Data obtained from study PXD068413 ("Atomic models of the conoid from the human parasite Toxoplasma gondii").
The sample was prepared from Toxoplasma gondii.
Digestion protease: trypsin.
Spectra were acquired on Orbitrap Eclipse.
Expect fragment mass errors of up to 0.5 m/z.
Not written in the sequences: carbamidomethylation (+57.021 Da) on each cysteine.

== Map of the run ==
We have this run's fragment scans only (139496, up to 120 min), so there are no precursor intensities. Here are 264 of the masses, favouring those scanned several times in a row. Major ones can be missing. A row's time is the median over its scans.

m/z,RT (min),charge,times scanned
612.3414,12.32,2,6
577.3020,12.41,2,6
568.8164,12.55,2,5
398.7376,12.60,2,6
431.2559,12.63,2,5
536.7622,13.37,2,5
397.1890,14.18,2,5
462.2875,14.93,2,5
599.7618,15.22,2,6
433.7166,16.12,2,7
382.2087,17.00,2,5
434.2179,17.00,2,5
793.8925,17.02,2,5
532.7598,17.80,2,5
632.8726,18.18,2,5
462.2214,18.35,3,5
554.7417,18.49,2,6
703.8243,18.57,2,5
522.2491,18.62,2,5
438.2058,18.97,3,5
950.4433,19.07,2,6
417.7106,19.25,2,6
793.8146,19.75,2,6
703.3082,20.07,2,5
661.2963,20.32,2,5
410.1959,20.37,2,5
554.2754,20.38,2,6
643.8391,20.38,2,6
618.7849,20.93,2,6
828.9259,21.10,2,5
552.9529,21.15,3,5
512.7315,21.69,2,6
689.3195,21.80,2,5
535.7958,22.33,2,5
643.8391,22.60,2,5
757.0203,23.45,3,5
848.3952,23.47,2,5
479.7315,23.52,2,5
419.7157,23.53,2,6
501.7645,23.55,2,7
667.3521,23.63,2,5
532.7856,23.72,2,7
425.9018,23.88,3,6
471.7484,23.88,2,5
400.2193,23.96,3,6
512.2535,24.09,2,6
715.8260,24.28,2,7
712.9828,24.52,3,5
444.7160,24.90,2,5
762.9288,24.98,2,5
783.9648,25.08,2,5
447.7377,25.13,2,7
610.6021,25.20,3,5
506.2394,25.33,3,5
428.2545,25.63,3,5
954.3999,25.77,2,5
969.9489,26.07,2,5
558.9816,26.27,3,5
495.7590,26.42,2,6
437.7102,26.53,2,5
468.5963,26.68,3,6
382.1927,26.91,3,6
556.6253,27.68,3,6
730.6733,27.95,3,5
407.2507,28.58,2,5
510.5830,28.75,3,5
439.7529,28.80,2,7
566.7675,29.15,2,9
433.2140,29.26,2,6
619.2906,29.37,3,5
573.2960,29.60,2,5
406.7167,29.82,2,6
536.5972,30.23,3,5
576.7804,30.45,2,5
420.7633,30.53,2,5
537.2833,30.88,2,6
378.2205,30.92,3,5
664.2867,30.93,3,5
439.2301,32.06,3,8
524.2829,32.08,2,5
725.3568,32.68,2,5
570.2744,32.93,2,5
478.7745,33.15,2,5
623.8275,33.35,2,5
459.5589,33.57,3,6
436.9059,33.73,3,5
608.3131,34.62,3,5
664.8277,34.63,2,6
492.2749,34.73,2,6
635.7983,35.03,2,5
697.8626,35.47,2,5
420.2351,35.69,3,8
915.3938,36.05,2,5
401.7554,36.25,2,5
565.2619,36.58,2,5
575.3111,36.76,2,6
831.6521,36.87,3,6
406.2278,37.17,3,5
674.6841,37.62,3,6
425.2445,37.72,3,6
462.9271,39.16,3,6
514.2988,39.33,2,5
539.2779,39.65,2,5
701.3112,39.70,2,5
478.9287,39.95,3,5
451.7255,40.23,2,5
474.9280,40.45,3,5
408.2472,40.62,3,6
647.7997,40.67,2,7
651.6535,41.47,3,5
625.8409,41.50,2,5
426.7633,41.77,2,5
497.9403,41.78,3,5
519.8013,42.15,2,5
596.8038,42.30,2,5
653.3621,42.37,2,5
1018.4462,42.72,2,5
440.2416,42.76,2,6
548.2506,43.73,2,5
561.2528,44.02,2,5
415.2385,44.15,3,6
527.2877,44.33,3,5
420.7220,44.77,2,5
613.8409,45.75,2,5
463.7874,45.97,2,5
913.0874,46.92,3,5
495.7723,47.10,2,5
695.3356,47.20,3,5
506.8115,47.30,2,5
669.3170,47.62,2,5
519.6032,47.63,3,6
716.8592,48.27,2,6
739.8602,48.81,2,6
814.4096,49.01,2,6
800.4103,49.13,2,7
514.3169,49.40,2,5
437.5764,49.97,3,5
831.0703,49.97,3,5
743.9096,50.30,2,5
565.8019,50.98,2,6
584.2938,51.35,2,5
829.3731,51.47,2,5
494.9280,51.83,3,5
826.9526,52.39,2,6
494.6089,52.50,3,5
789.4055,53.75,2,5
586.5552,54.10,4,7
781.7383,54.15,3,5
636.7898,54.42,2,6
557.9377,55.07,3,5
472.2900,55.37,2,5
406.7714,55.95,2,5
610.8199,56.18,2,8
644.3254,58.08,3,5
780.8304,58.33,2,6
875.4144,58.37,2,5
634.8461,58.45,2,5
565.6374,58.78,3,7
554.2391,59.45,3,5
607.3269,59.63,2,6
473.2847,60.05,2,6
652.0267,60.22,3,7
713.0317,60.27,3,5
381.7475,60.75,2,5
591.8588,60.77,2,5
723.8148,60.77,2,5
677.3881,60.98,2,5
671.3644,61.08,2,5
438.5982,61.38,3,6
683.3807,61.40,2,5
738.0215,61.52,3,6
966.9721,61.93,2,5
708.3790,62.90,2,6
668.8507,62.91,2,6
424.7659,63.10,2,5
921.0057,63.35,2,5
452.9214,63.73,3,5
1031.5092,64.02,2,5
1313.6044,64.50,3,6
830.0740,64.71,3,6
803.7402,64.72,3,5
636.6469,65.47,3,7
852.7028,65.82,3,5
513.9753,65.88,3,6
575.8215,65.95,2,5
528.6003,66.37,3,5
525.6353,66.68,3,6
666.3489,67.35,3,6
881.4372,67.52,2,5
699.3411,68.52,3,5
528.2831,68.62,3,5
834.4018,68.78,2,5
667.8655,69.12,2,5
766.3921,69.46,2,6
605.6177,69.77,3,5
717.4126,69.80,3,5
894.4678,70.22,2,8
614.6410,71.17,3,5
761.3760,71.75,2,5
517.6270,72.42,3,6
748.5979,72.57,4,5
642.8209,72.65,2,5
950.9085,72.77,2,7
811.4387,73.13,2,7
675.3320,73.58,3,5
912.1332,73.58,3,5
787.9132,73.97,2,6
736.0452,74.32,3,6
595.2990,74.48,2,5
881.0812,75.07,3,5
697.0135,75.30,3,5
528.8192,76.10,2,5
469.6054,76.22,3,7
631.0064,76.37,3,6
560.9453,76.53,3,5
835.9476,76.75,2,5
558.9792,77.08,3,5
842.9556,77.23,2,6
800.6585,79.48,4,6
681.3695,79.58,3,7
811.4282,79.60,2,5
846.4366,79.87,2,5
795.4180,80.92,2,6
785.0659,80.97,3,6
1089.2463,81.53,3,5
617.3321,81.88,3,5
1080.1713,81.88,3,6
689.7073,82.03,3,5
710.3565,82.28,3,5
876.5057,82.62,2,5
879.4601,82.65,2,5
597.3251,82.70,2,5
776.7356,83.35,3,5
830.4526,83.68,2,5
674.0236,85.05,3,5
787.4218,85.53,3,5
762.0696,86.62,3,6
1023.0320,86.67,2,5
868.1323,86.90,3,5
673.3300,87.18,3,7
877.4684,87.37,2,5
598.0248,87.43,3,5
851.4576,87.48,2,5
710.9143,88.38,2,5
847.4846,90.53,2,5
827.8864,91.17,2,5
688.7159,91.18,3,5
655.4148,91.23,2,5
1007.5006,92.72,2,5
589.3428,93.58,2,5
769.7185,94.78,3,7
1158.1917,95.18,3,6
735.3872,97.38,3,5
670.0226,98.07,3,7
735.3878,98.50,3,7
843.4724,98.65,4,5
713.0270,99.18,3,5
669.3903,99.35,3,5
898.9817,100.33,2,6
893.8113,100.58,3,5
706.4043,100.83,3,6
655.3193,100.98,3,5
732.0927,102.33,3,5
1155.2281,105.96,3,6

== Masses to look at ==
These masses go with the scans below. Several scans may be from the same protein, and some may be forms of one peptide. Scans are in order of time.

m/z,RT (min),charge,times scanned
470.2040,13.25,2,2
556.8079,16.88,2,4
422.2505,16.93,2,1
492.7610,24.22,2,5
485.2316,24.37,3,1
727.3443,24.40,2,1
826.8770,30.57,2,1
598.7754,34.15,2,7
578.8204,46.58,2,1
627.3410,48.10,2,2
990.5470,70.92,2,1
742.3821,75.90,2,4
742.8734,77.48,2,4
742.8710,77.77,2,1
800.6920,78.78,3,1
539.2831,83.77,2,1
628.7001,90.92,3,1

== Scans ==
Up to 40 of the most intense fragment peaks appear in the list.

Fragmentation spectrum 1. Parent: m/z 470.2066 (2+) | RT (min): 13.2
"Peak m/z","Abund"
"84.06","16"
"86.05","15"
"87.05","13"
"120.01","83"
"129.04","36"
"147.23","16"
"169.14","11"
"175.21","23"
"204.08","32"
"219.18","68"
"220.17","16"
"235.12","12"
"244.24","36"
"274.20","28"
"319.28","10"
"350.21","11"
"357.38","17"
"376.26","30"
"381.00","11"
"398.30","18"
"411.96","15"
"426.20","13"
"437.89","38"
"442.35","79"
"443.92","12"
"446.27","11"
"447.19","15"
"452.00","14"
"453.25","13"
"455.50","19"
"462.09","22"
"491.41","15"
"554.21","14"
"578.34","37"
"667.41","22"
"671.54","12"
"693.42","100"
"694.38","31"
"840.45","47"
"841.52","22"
Candidates:
1) VFDSDGDGK	99%
Source protein: Calmodulin (TGRH88_068820, A0A7J6K0Y4)
Fragment annotation: 120.01 = immonium F | 147.23 = y1+ | 204.08 = y2+ | 219.18 = a2+ | 319.28 = y3+ | 376.26 = y4+ | 491.41 = y5+ | 578.34 = y6+ | 693.42 = y7+ | 694.38 = y7+ M+1 | 840.45 = y8+ | 841.52 = y8+ M+1

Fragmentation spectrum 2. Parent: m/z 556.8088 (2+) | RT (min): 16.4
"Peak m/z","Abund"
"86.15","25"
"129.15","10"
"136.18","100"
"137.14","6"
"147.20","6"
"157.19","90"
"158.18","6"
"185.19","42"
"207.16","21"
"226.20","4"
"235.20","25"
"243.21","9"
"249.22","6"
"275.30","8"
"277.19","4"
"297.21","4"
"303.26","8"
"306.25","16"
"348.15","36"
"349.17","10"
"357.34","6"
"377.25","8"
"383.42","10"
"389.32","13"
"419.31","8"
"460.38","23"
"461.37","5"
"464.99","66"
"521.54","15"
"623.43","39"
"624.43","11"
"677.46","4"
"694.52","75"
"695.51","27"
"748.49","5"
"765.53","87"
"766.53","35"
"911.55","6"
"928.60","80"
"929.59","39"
Candidates:
1) ALYAAYANKK	99%
Source protein: Calmodulin (TGRH88_068820, A0A7J6K0Y4)
Fragment annotation: 86.15 = immonium L/I | 129.15 = y1-H2O+ | 136.18 = immonium Y | 147.20 = y1+ | 157.19 = a2+ | 185.19 = b2+ | 275.30 = y2+ | 348.15 = b3+ or y6++ | 383.42 = y7++ | 389.32 = y3+ | 419.31 = b4+ | 460.38 = y4+ | 461.37 = y4+ M+1 | 464.99 = y8++ | 521.54 = y9++ | 623.43 = y5+ | 624.43 = y5+ M+1 | 677.46 = y6-NH3+ | 694.52 = y6+ | 695.51 = y6+ M+1 | 748.49 = y7-NH3+ | 765.53 = y7+ | 766.53 = y7+ M+1 | 911.55 = y8-NH3+ | 928.60 = y8+ | 929.59 = y8+ M+1

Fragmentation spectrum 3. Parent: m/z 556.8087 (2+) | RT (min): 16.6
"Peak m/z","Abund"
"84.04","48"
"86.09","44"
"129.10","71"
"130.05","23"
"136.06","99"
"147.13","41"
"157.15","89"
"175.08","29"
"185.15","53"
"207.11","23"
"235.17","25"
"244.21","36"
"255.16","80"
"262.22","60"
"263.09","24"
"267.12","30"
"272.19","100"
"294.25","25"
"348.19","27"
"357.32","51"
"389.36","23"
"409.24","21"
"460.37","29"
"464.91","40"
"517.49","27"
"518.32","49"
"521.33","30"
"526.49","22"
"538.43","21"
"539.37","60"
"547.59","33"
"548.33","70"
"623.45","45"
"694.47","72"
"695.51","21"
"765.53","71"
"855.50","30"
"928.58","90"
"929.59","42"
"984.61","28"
The same precursor as scan 2 and at about the same time. Shared peaks include that scan's y3+, y4+, y5+, y6+, y7+, y8+, y8++ and y9++.
Candidates:
1) ALYAAYANKK	99%
Source protein: Calmodulin (TGRH88_068820, A0A7J6K0Y4)
Fragment annotation: 86.09 = immonium L/I | 129.10 = y1-H2O+ | 136.06 = immonium Y | 147.13 = y1+ | 157.15 = a2+ | 185.15 = b2+ | 348.19 = b3+ | 389.36 = y3+ | 460.37 = y4+ | 464.91 = y8++ | 521.33 = y9++ | 547.59 = prec-H2O++ | 623.45 = y5+ | 694.47 = y6+ | 695.51 = y6+ M+1 | 765.53 = y7+ | 928.58 = y8+ | 929.59 = y8+ M+1

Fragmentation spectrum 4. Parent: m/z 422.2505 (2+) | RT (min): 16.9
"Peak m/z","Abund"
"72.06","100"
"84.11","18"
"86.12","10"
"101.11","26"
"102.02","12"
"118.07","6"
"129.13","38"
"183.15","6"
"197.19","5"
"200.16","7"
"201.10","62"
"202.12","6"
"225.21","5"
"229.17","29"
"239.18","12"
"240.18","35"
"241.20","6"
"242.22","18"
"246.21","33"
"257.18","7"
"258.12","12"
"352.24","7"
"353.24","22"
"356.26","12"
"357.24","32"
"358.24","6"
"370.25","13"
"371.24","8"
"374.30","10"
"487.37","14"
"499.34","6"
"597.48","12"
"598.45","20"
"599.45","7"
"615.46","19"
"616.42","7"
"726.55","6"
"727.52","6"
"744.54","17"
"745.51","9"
Candidates:
1) VEQLQKV	99%
Source protein: Calmodulin (TGRH88_068820, A0A7J6K0Y4)
Fragment annotation: 86.12 = immonium L/I | 101.11 = y1-NH3+ | 118.07 = y1+ | 201.10 = a2+ | 229.17 = b2+ | 246.21 = y2+ | 356.26 = y3-H2O+ | 357.24 = b3+ | 358.24 = b3+ M+1 | 374.30 = y3+ | 487.37 = y4+ | 597.48 = y5-H2O+ | 598.45 = b5+ or y5-NH3+ | 615.46 = y5+ | 616.42 = y5+ M+1 | 727.52 = y6-NH3+ | 744.54 = y6+ | 745.51 = y6+ M+1

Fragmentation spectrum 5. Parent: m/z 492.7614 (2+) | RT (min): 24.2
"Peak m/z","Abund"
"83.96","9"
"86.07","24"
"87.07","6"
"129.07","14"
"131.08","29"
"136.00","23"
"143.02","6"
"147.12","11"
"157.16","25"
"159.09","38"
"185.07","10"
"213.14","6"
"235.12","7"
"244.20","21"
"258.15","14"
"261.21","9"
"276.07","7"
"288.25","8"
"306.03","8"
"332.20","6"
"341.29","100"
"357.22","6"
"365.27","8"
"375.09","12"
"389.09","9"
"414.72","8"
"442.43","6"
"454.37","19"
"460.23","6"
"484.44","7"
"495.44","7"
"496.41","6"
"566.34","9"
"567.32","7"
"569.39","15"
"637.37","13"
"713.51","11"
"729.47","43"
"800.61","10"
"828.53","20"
Relative to scan 3, the neutral mass is about 128.09 Da lighter. Recurring here: scan 3's b2+ and y1+. Shifted by that mass: that scan's y3+ to 261.21 (y2+ here), y4+ to 332.20 (y3+ here), y5+ to 495.44 (y4+ here), y6+ to 566.34 (y5+ here), y7+ to 637.37 (y6+ here).
Candidates:
1) ALYAAYANK	99%
Source protein: Calmodulin (TGRH88_068820, A0A7J6K0Y4)
Fragment annotation: 86.07 = immonium L/I | 129.07 = y1-H2O+ | 136.00 = immonium Y | 147.12 = y1+ | 157.16 = a2+ | 185.07 = b2+ | 244.20 = y2-NH3+ | 261.21 = y2+ | 332.20 = y3+ | 495.44 = y4+ | 566.34 = y5+ | 637.37 = y6+

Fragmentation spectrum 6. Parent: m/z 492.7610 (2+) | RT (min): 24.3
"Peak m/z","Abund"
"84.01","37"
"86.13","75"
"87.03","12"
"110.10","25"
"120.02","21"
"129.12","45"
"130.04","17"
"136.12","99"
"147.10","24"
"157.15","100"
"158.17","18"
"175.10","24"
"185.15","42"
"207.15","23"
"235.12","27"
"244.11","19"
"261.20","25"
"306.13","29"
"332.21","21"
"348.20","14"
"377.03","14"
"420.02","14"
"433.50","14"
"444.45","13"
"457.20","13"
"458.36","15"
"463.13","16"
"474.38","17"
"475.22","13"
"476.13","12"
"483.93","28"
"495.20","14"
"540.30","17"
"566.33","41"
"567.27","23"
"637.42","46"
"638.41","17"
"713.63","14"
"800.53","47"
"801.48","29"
The same precursor as scan 5 and at about the same time. Recurring here: scan 5's b2+, y1+, y2+, y3+, y4+, y5+ and y6+.
Candidates:
1) ALYAAYANK	99%
Source protein: Calmodulin (TGRH88_068820, A0A7J6K0Y4)
Fragment annotation: 86.13 = immonium L/I | 129.12 = y1-H2O+ | 136.12 = immonium Y | 147.10 = y1+ | 157.15 = a2+ | 185.15 = b2+ | 244.11 = y2-NH3+ | 261.20 = y2+ | 332.21 = y3+ | 348.20 = b3+ | 457.20 = y8++ | 483.93 = prec-H2O++ | 495.20 = y4+ | 566.33 = y5+ | 637.42 = y6+ | 638.41 = y6+ M+1 | 800.53 = y7+ | 801.48 = y7+ M+1

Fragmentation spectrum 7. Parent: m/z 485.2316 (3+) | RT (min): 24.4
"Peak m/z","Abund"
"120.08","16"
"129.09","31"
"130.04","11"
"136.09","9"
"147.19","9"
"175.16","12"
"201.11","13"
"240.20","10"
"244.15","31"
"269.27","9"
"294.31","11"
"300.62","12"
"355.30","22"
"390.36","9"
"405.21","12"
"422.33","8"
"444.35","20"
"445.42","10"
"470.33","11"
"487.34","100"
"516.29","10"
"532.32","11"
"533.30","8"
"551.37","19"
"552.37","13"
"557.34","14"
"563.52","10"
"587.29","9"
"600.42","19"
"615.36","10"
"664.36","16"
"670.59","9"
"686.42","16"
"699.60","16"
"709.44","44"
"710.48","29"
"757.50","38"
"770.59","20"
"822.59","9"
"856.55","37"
Candidates:
1) EKGSDTGDLEQFK	99%
Source protein: Calmodulin (TGRH88_068820, A0A7J6K0Y4)
Fragment annotation: 120.08 = immonium F | 129.09 = y1-H2O+ | 147.19 = y1+ | 240.20 = b2-H2O+ | 294.31 = y2+ | 390.36 = y6++ | 405.21 = y3-NH3+ | 422.33 = y3+ | 551.37 = y4+ | 664.36 = y5+

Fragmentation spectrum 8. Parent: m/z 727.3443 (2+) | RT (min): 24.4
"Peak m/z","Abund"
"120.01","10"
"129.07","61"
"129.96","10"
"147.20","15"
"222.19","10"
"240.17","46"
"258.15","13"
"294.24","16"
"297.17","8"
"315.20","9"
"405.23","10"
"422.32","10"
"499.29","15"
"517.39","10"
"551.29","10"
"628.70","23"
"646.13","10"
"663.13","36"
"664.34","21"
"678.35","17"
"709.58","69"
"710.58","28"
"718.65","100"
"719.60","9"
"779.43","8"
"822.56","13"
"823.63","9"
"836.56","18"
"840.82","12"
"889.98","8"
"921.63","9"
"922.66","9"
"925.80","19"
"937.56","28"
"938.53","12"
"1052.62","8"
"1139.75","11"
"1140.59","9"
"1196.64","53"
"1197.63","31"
The same neutral mass as scan 7, in a different charge state and at about the same time. Shared peaks include scan 7's y1+, y2+, y3+ and y4+.
Candidates:
1) EKGSDTGDLEQFK	99%
Source protein: Calmodulin (TGRH88_068820, A0A7J6K0Y4)
Fragment annotation: 120.01 = immonium F | 129.07 = y1-H2O+ | 147.20 = y1+ | 240.17 = b2-H2O+ | 258.15 = b2+ | 294.24 = y2+ | 297.17 = b3-H2O+ | 315.20 = b3+ | 405.23 = y3-NH3+ | 422.32 = y3+ | 499.29 = b5-H2O+ | 517.39 = b5+ | 551.29 = y4+ | 663.13 = y12++ | 718.65 = prec-H2O++ | 779.43 = y6+ | 836.56 = y7+ | 937.56 = y8+ | 938.53 = y8+ M+1 | 1052.62 = y9+ | 1139.75 = y10+ | 1140.59 = y10+ M+1 | 1196.64 = y11+ | 1197.63 = y11+ M+1

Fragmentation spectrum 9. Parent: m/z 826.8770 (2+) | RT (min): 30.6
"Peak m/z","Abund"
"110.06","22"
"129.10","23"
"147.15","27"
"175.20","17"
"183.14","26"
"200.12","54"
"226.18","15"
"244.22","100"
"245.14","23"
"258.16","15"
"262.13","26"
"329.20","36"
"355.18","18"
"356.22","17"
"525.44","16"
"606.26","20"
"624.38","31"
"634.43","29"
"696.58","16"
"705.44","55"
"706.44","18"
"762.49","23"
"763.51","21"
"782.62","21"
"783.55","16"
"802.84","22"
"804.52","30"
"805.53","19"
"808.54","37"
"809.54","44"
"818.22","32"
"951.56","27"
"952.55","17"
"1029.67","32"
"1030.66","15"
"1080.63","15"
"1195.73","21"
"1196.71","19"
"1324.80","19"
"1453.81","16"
Candidates:
1) AQEQDEFVASTSDPK selected as M+1	99%
Source protein: Uncharacterized protein (TGME49_253570, S8GIY6)
Fragment annotation: 129.10 = y1-H2O+ | 147.15 = y1+ | 183.14 = b2-NH3+ | 200.12 = b2+ | 226.18 = y2-H2O+ | 244.22 = y2+ | 329.20 = b3+ | 634.43 = y6+ | 705.44 = y7+ | 706.44 = y7+ M+1 | 804.52 = y8+ | 805.53 = y8+ M+1 | 951.56 = y9+ | 952.55 = y9+ M+1 | 1080.63 = y10+ | 1195.73 = y11+ | 1196.71 = y11+ M+1

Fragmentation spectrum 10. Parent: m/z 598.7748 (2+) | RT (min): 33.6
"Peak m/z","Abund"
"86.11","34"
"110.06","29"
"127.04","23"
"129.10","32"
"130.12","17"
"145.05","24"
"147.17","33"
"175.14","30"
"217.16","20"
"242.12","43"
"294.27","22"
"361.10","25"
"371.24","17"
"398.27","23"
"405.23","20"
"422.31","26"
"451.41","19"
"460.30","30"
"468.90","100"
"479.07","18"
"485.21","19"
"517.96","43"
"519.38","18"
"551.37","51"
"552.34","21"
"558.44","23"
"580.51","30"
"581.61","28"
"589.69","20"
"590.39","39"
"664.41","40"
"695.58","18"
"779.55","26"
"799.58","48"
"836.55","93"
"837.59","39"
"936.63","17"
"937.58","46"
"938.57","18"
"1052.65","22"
Against scan 7, this peptide measures about 257.14 Da lighter. Recurring here: scan 7's y1+, y2+, y3+, y4+ and y5+.
Candidates:
1) GSDTGDLEQFK	99%
Source protein: Calmodulin (TGRH88_068820, A0A7J6K0Y4)
Fragment annotation: 86.11 = immonium L/I | 127.04 = b2-H2O+ | 129.10 = y1-H2O+ | 145.05 = b2+ | 147.17 = y1+ | 242.12 = b3-H2O+ | 294.27 = y2+ | 361.10 = b4+ | 405.23 = y3-NH3+ | 422.31 = y3+ | 460.30 = y8-H2O++ | 551.37 = y4+ | 552.34 = y4+ M+1 | 589.69 = prec-H2O++ | 664.41 = y5+ | 779.55 = y6+ | 836.55 = y7+ | 837.59 = y7+ M+1 | 937.58 = y8+ | 938.57 = y8+ M+1 | 1052.65 = y9+

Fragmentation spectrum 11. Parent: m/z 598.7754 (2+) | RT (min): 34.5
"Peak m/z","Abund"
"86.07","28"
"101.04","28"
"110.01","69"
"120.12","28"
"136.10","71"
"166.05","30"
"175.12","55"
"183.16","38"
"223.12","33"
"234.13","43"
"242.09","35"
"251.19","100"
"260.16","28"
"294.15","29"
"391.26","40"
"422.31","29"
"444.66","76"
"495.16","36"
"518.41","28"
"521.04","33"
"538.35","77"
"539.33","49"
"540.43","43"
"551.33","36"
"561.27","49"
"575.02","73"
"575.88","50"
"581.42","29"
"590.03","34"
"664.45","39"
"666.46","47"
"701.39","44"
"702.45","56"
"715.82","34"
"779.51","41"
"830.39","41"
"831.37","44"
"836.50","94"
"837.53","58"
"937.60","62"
The same precursor as scan 10. The peaks in common include that scan's y2+, y3+, y4+, y5+, y6+, y7+ and y8+.
Candidates:
1) GSDTGDLEQFK	99%
Source protein: Calmodulin (TGRH88_068820, A0A7J6K0Y4)
Fragment annotation: 86.07 = immonium L/I | 120.12 = immonium F | 260.16 = b3+ | 294.15 = y2+ | 422.31 = y3+ | 551.33 = y4+ | 590.03 = prec-H2O++ | 664.45 = y5+ | 779.51 = y6+ | 836.50 = y7+ | 837.53 = y7+ M+1 | 937.60 = y8+

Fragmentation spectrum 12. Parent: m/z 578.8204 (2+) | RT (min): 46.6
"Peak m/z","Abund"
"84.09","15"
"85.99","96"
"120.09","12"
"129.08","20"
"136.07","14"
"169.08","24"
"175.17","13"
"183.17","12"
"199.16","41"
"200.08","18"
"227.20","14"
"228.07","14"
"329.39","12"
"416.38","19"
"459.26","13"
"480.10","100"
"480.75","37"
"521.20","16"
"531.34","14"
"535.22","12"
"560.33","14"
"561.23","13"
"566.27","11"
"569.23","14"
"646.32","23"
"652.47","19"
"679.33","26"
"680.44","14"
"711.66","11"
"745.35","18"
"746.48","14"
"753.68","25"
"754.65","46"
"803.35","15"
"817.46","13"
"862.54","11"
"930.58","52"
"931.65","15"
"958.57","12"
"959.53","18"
Candidates:
1) LLGQVDDQLR	99%
Source protein: Uncharacterized protein (TGME49_253570, S8GIY6)
Fragment annotation: 175.17 = y1+ | 199.16 = a2+ | 227.20 = b2+ | 416.38 = y3+ | 531.34 = y4+ | 646.32 = y5+ | 745.35 = y6+ | 930.58 = y8+ | 931.65 = y8+ M+1

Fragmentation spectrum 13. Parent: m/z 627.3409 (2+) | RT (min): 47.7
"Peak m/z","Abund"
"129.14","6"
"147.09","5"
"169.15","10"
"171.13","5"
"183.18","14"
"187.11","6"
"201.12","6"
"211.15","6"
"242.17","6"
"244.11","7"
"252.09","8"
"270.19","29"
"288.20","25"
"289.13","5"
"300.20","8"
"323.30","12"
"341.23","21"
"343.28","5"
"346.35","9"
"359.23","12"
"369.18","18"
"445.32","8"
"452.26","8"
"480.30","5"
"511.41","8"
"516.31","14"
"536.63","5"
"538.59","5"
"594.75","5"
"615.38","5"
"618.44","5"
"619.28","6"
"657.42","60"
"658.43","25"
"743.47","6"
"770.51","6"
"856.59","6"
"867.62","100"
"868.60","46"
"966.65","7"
Candidates:
1) EGTVPIPDVAQK	99%
Source protein: Calmodulin (TGRH88_068820, A0A7J6K0Y4)
Fragment annotation: 129.14 = y1-H2O+ | 147.09 = y1+ | 169.15 = b2-H2O+ | 187.11 = b2+ | 270.19 = b3-H2O+ | 288.20 = b3+ | 346.35 = y3+ | 359.23 = a4+ | 369.18 = b4-H2O+ | 445.32 = y4+ | 618.44 = prec-H2O++ | 657.42 = y6+ | 658.43 = y6+ M+1 | 770.51 = y7+ | 867.62 = y8+ | 868.60 = y8+ M+1 | 966.65 = y9+

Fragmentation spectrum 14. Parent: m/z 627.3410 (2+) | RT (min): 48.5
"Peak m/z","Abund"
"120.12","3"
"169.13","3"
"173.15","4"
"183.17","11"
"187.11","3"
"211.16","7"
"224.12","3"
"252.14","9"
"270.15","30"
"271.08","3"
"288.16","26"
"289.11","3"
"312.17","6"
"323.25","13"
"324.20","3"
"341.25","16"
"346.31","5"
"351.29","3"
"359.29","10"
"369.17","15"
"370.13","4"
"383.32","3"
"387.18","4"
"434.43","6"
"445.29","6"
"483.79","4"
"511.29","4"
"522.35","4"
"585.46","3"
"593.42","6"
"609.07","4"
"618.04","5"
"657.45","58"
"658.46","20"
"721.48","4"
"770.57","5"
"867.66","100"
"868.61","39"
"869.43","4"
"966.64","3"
The same precursor as scan 13. Recurring here: that scan's b2+, b3+, y3+, y4+, y6+, y7+, y8+ and y9+.
Candidates:
1) EGTVPIPDVAQK	99%
Source protein: Calmodulin (TGRH88_068820, A0A7J6K0Y4)
Fragment annotation: 169.13 = b2-H2O+ | 187.11 = b2+ | 270.15 = b3-H2O+ | 288.16 = b3+ | 346.31 = y3+ | 359.29 = a4+ | 369.17 = b4-H2O+ | 370.13 = b4-H2O+ M+1 | 387.18 = b4+ | 434.43 = y8++ | 445.29 = y4+ | 657.45 = y6+ | 658.46 = y6+ M+1 | 770.57 = y7+ | 867.66 = y8+ | 868.61 = y8+ M+1 | 966.64 = y9+

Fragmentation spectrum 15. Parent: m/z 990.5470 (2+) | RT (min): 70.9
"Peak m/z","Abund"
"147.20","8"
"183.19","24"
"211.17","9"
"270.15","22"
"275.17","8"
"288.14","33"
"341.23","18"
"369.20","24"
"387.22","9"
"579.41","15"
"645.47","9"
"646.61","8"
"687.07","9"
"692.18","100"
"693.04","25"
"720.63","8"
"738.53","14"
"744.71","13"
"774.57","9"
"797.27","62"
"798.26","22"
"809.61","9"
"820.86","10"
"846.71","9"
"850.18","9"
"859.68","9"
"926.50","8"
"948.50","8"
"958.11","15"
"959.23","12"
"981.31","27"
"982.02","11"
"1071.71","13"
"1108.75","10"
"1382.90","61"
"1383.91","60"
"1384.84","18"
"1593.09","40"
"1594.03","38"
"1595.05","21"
Candidates:
1) EGTVPIPDVAQKVEQLQK selected as M+1	99%
Source protein: Calmodulin (TGRH88_068820, A0A7J6K0Y4)
Fragment annotation: 147.20 = y1+ | 270.15 = b3-H2O+ | 275.17 = y2+ | 288.14 = b3+ | 369.20 = b4-H2O+ | 387.22 = b4+ | 579.41 = b6-H2O+ | 645.47 = y5+ | 692.18 = y12++ | 744.71 = y6+ | 797.27 = y14++ | 809.61 = b8+ | 846.71 = y15++ | 981.31 = prec-H2O++ | 982.02 = prec-NH3++ | 1071.71 = y9+ | 1382.90 = y12+ | 1383.91 = y12+ M+1 | 1593.09 = y14+ | 1594.03 = y14+ M+1

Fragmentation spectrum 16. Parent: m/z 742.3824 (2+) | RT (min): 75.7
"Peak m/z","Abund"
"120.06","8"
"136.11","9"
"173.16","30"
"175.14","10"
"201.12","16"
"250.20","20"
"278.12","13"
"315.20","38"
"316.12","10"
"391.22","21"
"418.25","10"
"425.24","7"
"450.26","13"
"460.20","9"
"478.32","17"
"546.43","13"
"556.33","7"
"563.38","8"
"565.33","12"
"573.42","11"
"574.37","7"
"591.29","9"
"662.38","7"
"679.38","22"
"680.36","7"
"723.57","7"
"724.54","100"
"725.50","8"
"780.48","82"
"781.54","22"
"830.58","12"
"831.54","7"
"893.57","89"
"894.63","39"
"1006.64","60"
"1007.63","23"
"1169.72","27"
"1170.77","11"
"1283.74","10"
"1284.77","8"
Candidates:
1) SLNYLLTNFNER	99%
Source protein: Calmodulin (TGRH88_068820, A0A7J6K0Y4)
Fragment annotation: 120.06 = immonium F | 136.11 = immonium Y | 173.16 = a2+ | 175.14 = y1+ | 201.12 = b2+ | 315.20 = b3+ | 418.25 = y3+ | 450.26 = a4+ | 460.20 = b4-H2O+ | 478.32 = b4+ | 563.38 = a5+ | 565.33 = y4+ | 573.42 = b5-H2O+ | 591.29 = b5+ | 662.38 = y5-NH3+ | 679.38 = y5+ | 680.36 = y5+ M+1 | 780.48 = y6+ | 781.54 = y6+ M+1 | 893.57 = y7+ | 894.63 = y7+ M+1 | 1006.64 = y8+ | 1007.63 = y8+ M+1 | 1169.72 = y9+ | 1170.77 = y9+ M+1 | 1283.74 = y10+ | 1284.77 = y10+ M+1

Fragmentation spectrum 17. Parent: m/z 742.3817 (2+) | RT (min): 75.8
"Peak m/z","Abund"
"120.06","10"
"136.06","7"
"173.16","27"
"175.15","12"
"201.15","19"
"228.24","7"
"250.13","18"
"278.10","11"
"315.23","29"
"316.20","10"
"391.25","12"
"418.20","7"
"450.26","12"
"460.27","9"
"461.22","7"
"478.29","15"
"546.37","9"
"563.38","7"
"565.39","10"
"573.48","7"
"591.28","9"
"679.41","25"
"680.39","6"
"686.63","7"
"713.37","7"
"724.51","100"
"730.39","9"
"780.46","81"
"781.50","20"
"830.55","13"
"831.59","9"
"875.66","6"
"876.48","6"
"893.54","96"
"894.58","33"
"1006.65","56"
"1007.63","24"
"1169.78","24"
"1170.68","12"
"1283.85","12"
The same precursor as scan 16 and at about the same time. Recurring here: that scan's y3+, y4+, y5+, y6+, y7+, y8+, y9+ and y10+.
Candidates:
1) SLNYLLTNFNER	99%
Source protein: Calmodulin (TGRH88_068820, A0A7J6K0Y4)
Fragment annotation: 120.06 = immonium F | 136.06 = immonium Y | 173.16 = a2+ | 175.15 = y1+ | 201.15 = b2+ | 315.23 = b3+ | 418.20 = y3+ | 450.26 = a4+ | 460.27 = b4-H2O+ | 478.29 = b4+ | 563.38 = a5+ | 565.39 = y4+ | 573.48 = b5-H2O+ | 591.28 = b5+ | 679.41 = y5+ | 680.39 = y5+ M+1 | 686.63 = b6-H2O+ | 780.46 = y6+ | 781.50 = y6+ M+1 | 875.66 = y7-H2O+ | 876.48 = y7-NH3+ | 893.54 = y7+ | 894.58 = y7+ M+1 | 1006.65 = y8+ | 1007.63 = y8+ M+1 | 1169.78 = y9+ | 1170.68 = y9+ M+1 | 1283.85 = y10+

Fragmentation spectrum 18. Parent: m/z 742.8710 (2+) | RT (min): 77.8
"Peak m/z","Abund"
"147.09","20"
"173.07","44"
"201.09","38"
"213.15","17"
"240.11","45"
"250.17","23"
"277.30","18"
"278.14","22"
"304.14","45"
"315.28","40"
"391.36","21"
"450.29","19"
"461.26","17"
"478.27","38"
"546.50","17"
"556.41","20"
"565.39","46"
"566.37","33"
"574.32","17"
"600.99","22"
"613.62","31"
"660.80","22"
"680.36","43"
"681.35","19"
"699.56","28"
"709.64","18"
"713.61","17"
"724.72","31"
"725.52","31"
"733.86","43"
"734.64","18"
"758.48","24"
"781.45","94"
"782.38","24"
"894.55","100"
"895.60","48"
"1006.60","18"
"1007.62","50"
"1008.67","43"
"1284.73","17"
Against scan 16, this peptide measures about 0.98 Da heavier. The peaks in common include scan 16's b2+, b3+ and b4+.
Candidates:
1) SLNYLLTNFN(+0.98)ER	65%
2) SLNYLLTN(+0.98)FNER	35%
Source protein: Calmodulin (TGRH88_068820, A0A7J6K0Y4)
Fragment annotation (best match): 201.09 = b2+ | 304.14 = y2+ | 315.28 = b3+ | 391.36 = y6++ | 450.29 = a4+ | 461.26 = b4-NH3+ | 478.27 = b4+ | 566.37 = y4+ | 574.32 = b5-NH3+ | 680.36 = y5+ | 681.35 = y5+ M+1 | 699.56 = y11++ | 733.86 = prec-H2O++ | 781.45 = y6+ | 782.38 = y6+ M+1 | 894.55 = y7+ | 895.60 = y7+ M+1 | 1007.62 = y8+ | 1284.73 = y10+

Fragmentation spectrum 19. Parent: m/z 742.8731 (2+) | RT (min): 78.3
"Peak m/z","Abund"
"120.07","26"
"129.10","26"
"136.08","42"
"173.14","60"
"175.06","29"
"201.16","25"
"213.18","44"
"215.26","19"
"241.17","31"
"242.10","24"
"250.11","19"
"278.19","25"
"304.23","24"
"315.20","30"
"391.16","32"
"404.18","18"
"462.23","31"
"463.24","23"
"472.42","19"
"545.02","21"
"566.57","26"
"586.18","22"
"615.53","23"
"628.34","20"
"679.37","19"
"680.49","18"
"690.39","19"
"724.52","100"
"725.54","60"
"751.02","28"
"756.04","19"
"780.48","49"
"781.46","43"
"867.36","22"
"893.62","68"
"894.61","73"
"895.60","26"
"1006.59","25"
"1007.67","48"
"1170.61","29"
Against scan 16, the neutral mass is about 0.98 Da heavier. Recurring here: scan 16's b2+, b3+ and y1+.
Candidates:
1) SLNYLLTNFN(+0.98)ER	80%
2) SLNYLLTN(+0.98)FNER	10%
Source protein: Calmodulin (TGRH88_068820, A0A7J6K0Y4)
Fragment annotation (best match): 120.07 = immonium F | 136.08 = immonium Y | 173.14 = a2+ | 175.06 = y1+ | 201.16 = b2+ | 304.23 = y2+ | 315.20 = b3+ | 391.16 = y6++ | 566.57 = y4+ | 586.18 = y9++ | 690.39 = y11-H2O++ | 781.46 = y6+ | 894.61 = y7+ | 895.60 = y7+ M+1 | 1007.67 = y8+ | 1170.61 = y9+

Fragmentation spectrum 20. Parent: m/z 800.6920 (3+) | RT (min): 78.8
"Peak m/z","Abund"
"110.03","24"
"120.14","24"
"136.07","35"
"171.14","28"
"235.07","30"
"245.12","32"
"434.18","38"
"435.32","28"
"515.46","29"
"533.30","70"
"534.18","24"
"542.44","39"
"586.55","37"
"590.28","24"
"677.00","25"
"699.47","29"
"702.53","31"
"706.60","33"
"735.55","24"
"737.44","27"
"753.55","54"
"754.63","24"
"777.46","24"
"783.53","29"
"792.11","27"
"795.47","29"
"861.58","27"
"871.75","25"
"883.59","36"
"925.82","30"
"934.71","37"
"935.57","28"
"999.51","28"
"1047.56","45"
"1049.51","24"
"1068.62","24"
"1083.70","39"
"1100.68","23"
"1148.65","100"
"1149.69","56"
Candidates: no confident match

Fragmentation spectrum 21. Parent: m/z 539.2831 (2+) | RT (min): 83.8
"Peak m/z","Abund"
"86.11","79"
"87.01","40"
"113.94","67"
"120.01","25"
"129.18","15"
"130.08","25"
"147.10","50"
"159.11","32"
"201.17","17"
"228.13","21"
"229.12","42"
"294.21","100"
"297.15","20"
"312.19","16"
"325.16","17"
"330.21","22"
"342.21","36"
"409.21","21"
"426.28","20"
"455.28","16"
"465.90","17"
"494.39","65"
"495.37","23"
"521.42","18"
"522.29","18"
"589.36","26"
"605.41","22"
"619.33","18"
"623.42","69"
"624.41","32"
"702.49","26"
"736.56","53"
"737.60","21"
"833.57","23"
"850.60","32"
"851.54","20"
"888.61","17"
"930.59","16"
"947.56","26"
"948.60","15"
Candidates:
1) (+42.01)-ANNLESIFK	99%
Source protein: Calmodulin (TGRH88_068820, A0A7J6K0Y4)
Fragment annotation: 120.01 = immonium F | 129.18 = y1-H2O+ | 130.08 = y1-NH3+ | 147.10 = y1+ | 228.13 = b2+ | 294.21 = y2+ | 312.19 = y5++ | 325.16 = b3-NH3+ | 342.21 = b3+ | 455.28 = b4+ | 494.39 = y4+ | 495.37 = y4+ M+1 | 605.41 = y5-H2O+ | 623.42 = y5+ | 624.41 = y5+ M+1 | 736.56 = y6+ | 737.60 = y6+ M+1 | 833.57 = y7-NH3+ | 850.60 = y7+ | 851.54 = y7+ M+1 | 947.56 = y8-NH3+ | 948.60 = y8-NH3+ M+1

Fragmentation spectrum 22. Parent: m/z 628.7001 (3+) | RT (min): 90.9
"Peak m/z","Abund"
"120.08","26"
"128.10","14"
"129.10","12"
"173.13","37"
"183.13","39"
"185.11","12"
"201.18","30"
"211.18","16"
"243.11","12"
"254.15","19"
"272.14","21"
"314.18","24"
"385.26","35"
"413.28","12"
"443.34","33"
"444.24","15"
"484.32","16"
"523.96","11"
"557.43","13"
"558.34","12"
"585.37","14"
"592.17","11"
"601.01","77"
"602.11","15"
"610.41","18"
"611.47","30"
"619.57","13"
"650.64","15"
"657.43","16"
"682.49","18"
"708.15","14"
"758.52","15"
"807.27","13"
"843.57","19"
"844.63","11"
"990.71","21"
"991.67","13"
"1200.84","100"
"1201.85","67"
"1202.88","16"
Candidates:
1) VTAAELVPLFSVVDPAKK	99%
Source protein: Calmodulin (TGRH88_068820, A0A7J6K0Y4)
Fragment annotation: 120.08 = immonium F | 173.13 = a2+ | 183.13 = b2-H2O+ | 201.18 = b2+ | 254.15 = b3-H2O+ | 272.14 = b3+ | 443.34 = y4+ | 558.34 = y5+ | 585.37 = b6+ | 601.01 = y11++ | 650.64 = y12++ | 657.43 = y6+ | 807.27 = y15++ | 843.57 = y8+ | 844.63 = y8+ M+1 | 990.71 = y9+ | 991.67 = y9+ M+1 | 1200.84 = y11+ | 1201.85 = y11+ M+1

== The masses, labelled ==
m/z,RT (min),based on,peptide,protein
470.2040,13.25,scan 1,VFDSDGDGK,Calmodulin (A0A7J6K0Y4)
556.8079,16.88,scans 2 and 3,ALYAAYANKK,Calmodulin (A0A7J6K0Y4)
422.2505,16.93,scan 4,VEQLQKV,Calmodulin (A0A7J6K0Y4)
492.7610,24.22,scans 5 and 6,ALYAAYANK,Calmodulin (A0A7J6K0Y4)
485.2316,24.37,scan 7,EKGSDTGDLEQFK,Calmodulin (A0A7J6K0Y4)
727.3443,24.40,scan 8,EKGSDTGDLEQFK,Calmodulin (A0A7J6K0Y4)
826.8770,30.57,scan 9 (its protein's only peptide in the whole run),AQEQDEFVASTSDPK selected as M+1,Uncharacterized protein (S8GIY6) (rests on one peptide)
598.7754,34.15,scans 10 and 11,GSDTGDLEQFK,Calmodulin (A0A7J6K0Y4)
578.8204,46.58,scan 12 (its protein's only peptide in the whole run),LLGQVDDQLR,Uncharacterized protein (S8GIY6) (rests on one peptide)
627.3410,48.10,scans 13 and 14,EGTVPIPDVAQK,Calmodulin (A0A7J6K0Y4)
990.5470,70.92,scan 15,EGTVPIPDVAQKVEQLQK selected as M+1,Calmodulin (A0A7J6K0Y4)
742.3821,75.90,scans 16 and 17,SLNYLLTNFNER,Calmodulin (A0A7J6K0Y4)
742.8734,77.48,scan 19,SLNYLLTNFN(+0.98)ER (site uncertain),Calmodulin (A0A7J6K0Y4)
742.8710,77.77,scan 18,SLNYLLTNFN(+0.98)ER (site uncertain),Calmodulin (A0A7J6K0Y4)
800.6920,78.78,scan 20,unlabelled,-
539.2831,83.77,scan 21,(+42.01)-ANNLESIFK,Calmodulin (A0A7J6K0Y4)
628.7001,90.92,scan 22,VTAAELVPLFSVVDPAKK,Calmodulin (A0A7J6K0Y4)

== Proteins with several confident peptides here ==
- Scans 1, 2, 3, 4, 5, 6, 7, 8, 10, 11, 13, 14, 15, 16, 17, 18, 19, 21 and 22: 11 peptides of Calmodulin (TGRH88_068820, A0A7J6K0Y4). These scans cover residues 2-19, 47-87, 94-105 and 124-142 of its 142 residues.
- Scans 9 and 12: 2 peptides of Uncharacterized protein (TGME49_253570, S8GIY6). These scans cover residues 86-95 and 116-130 of its 318 residues.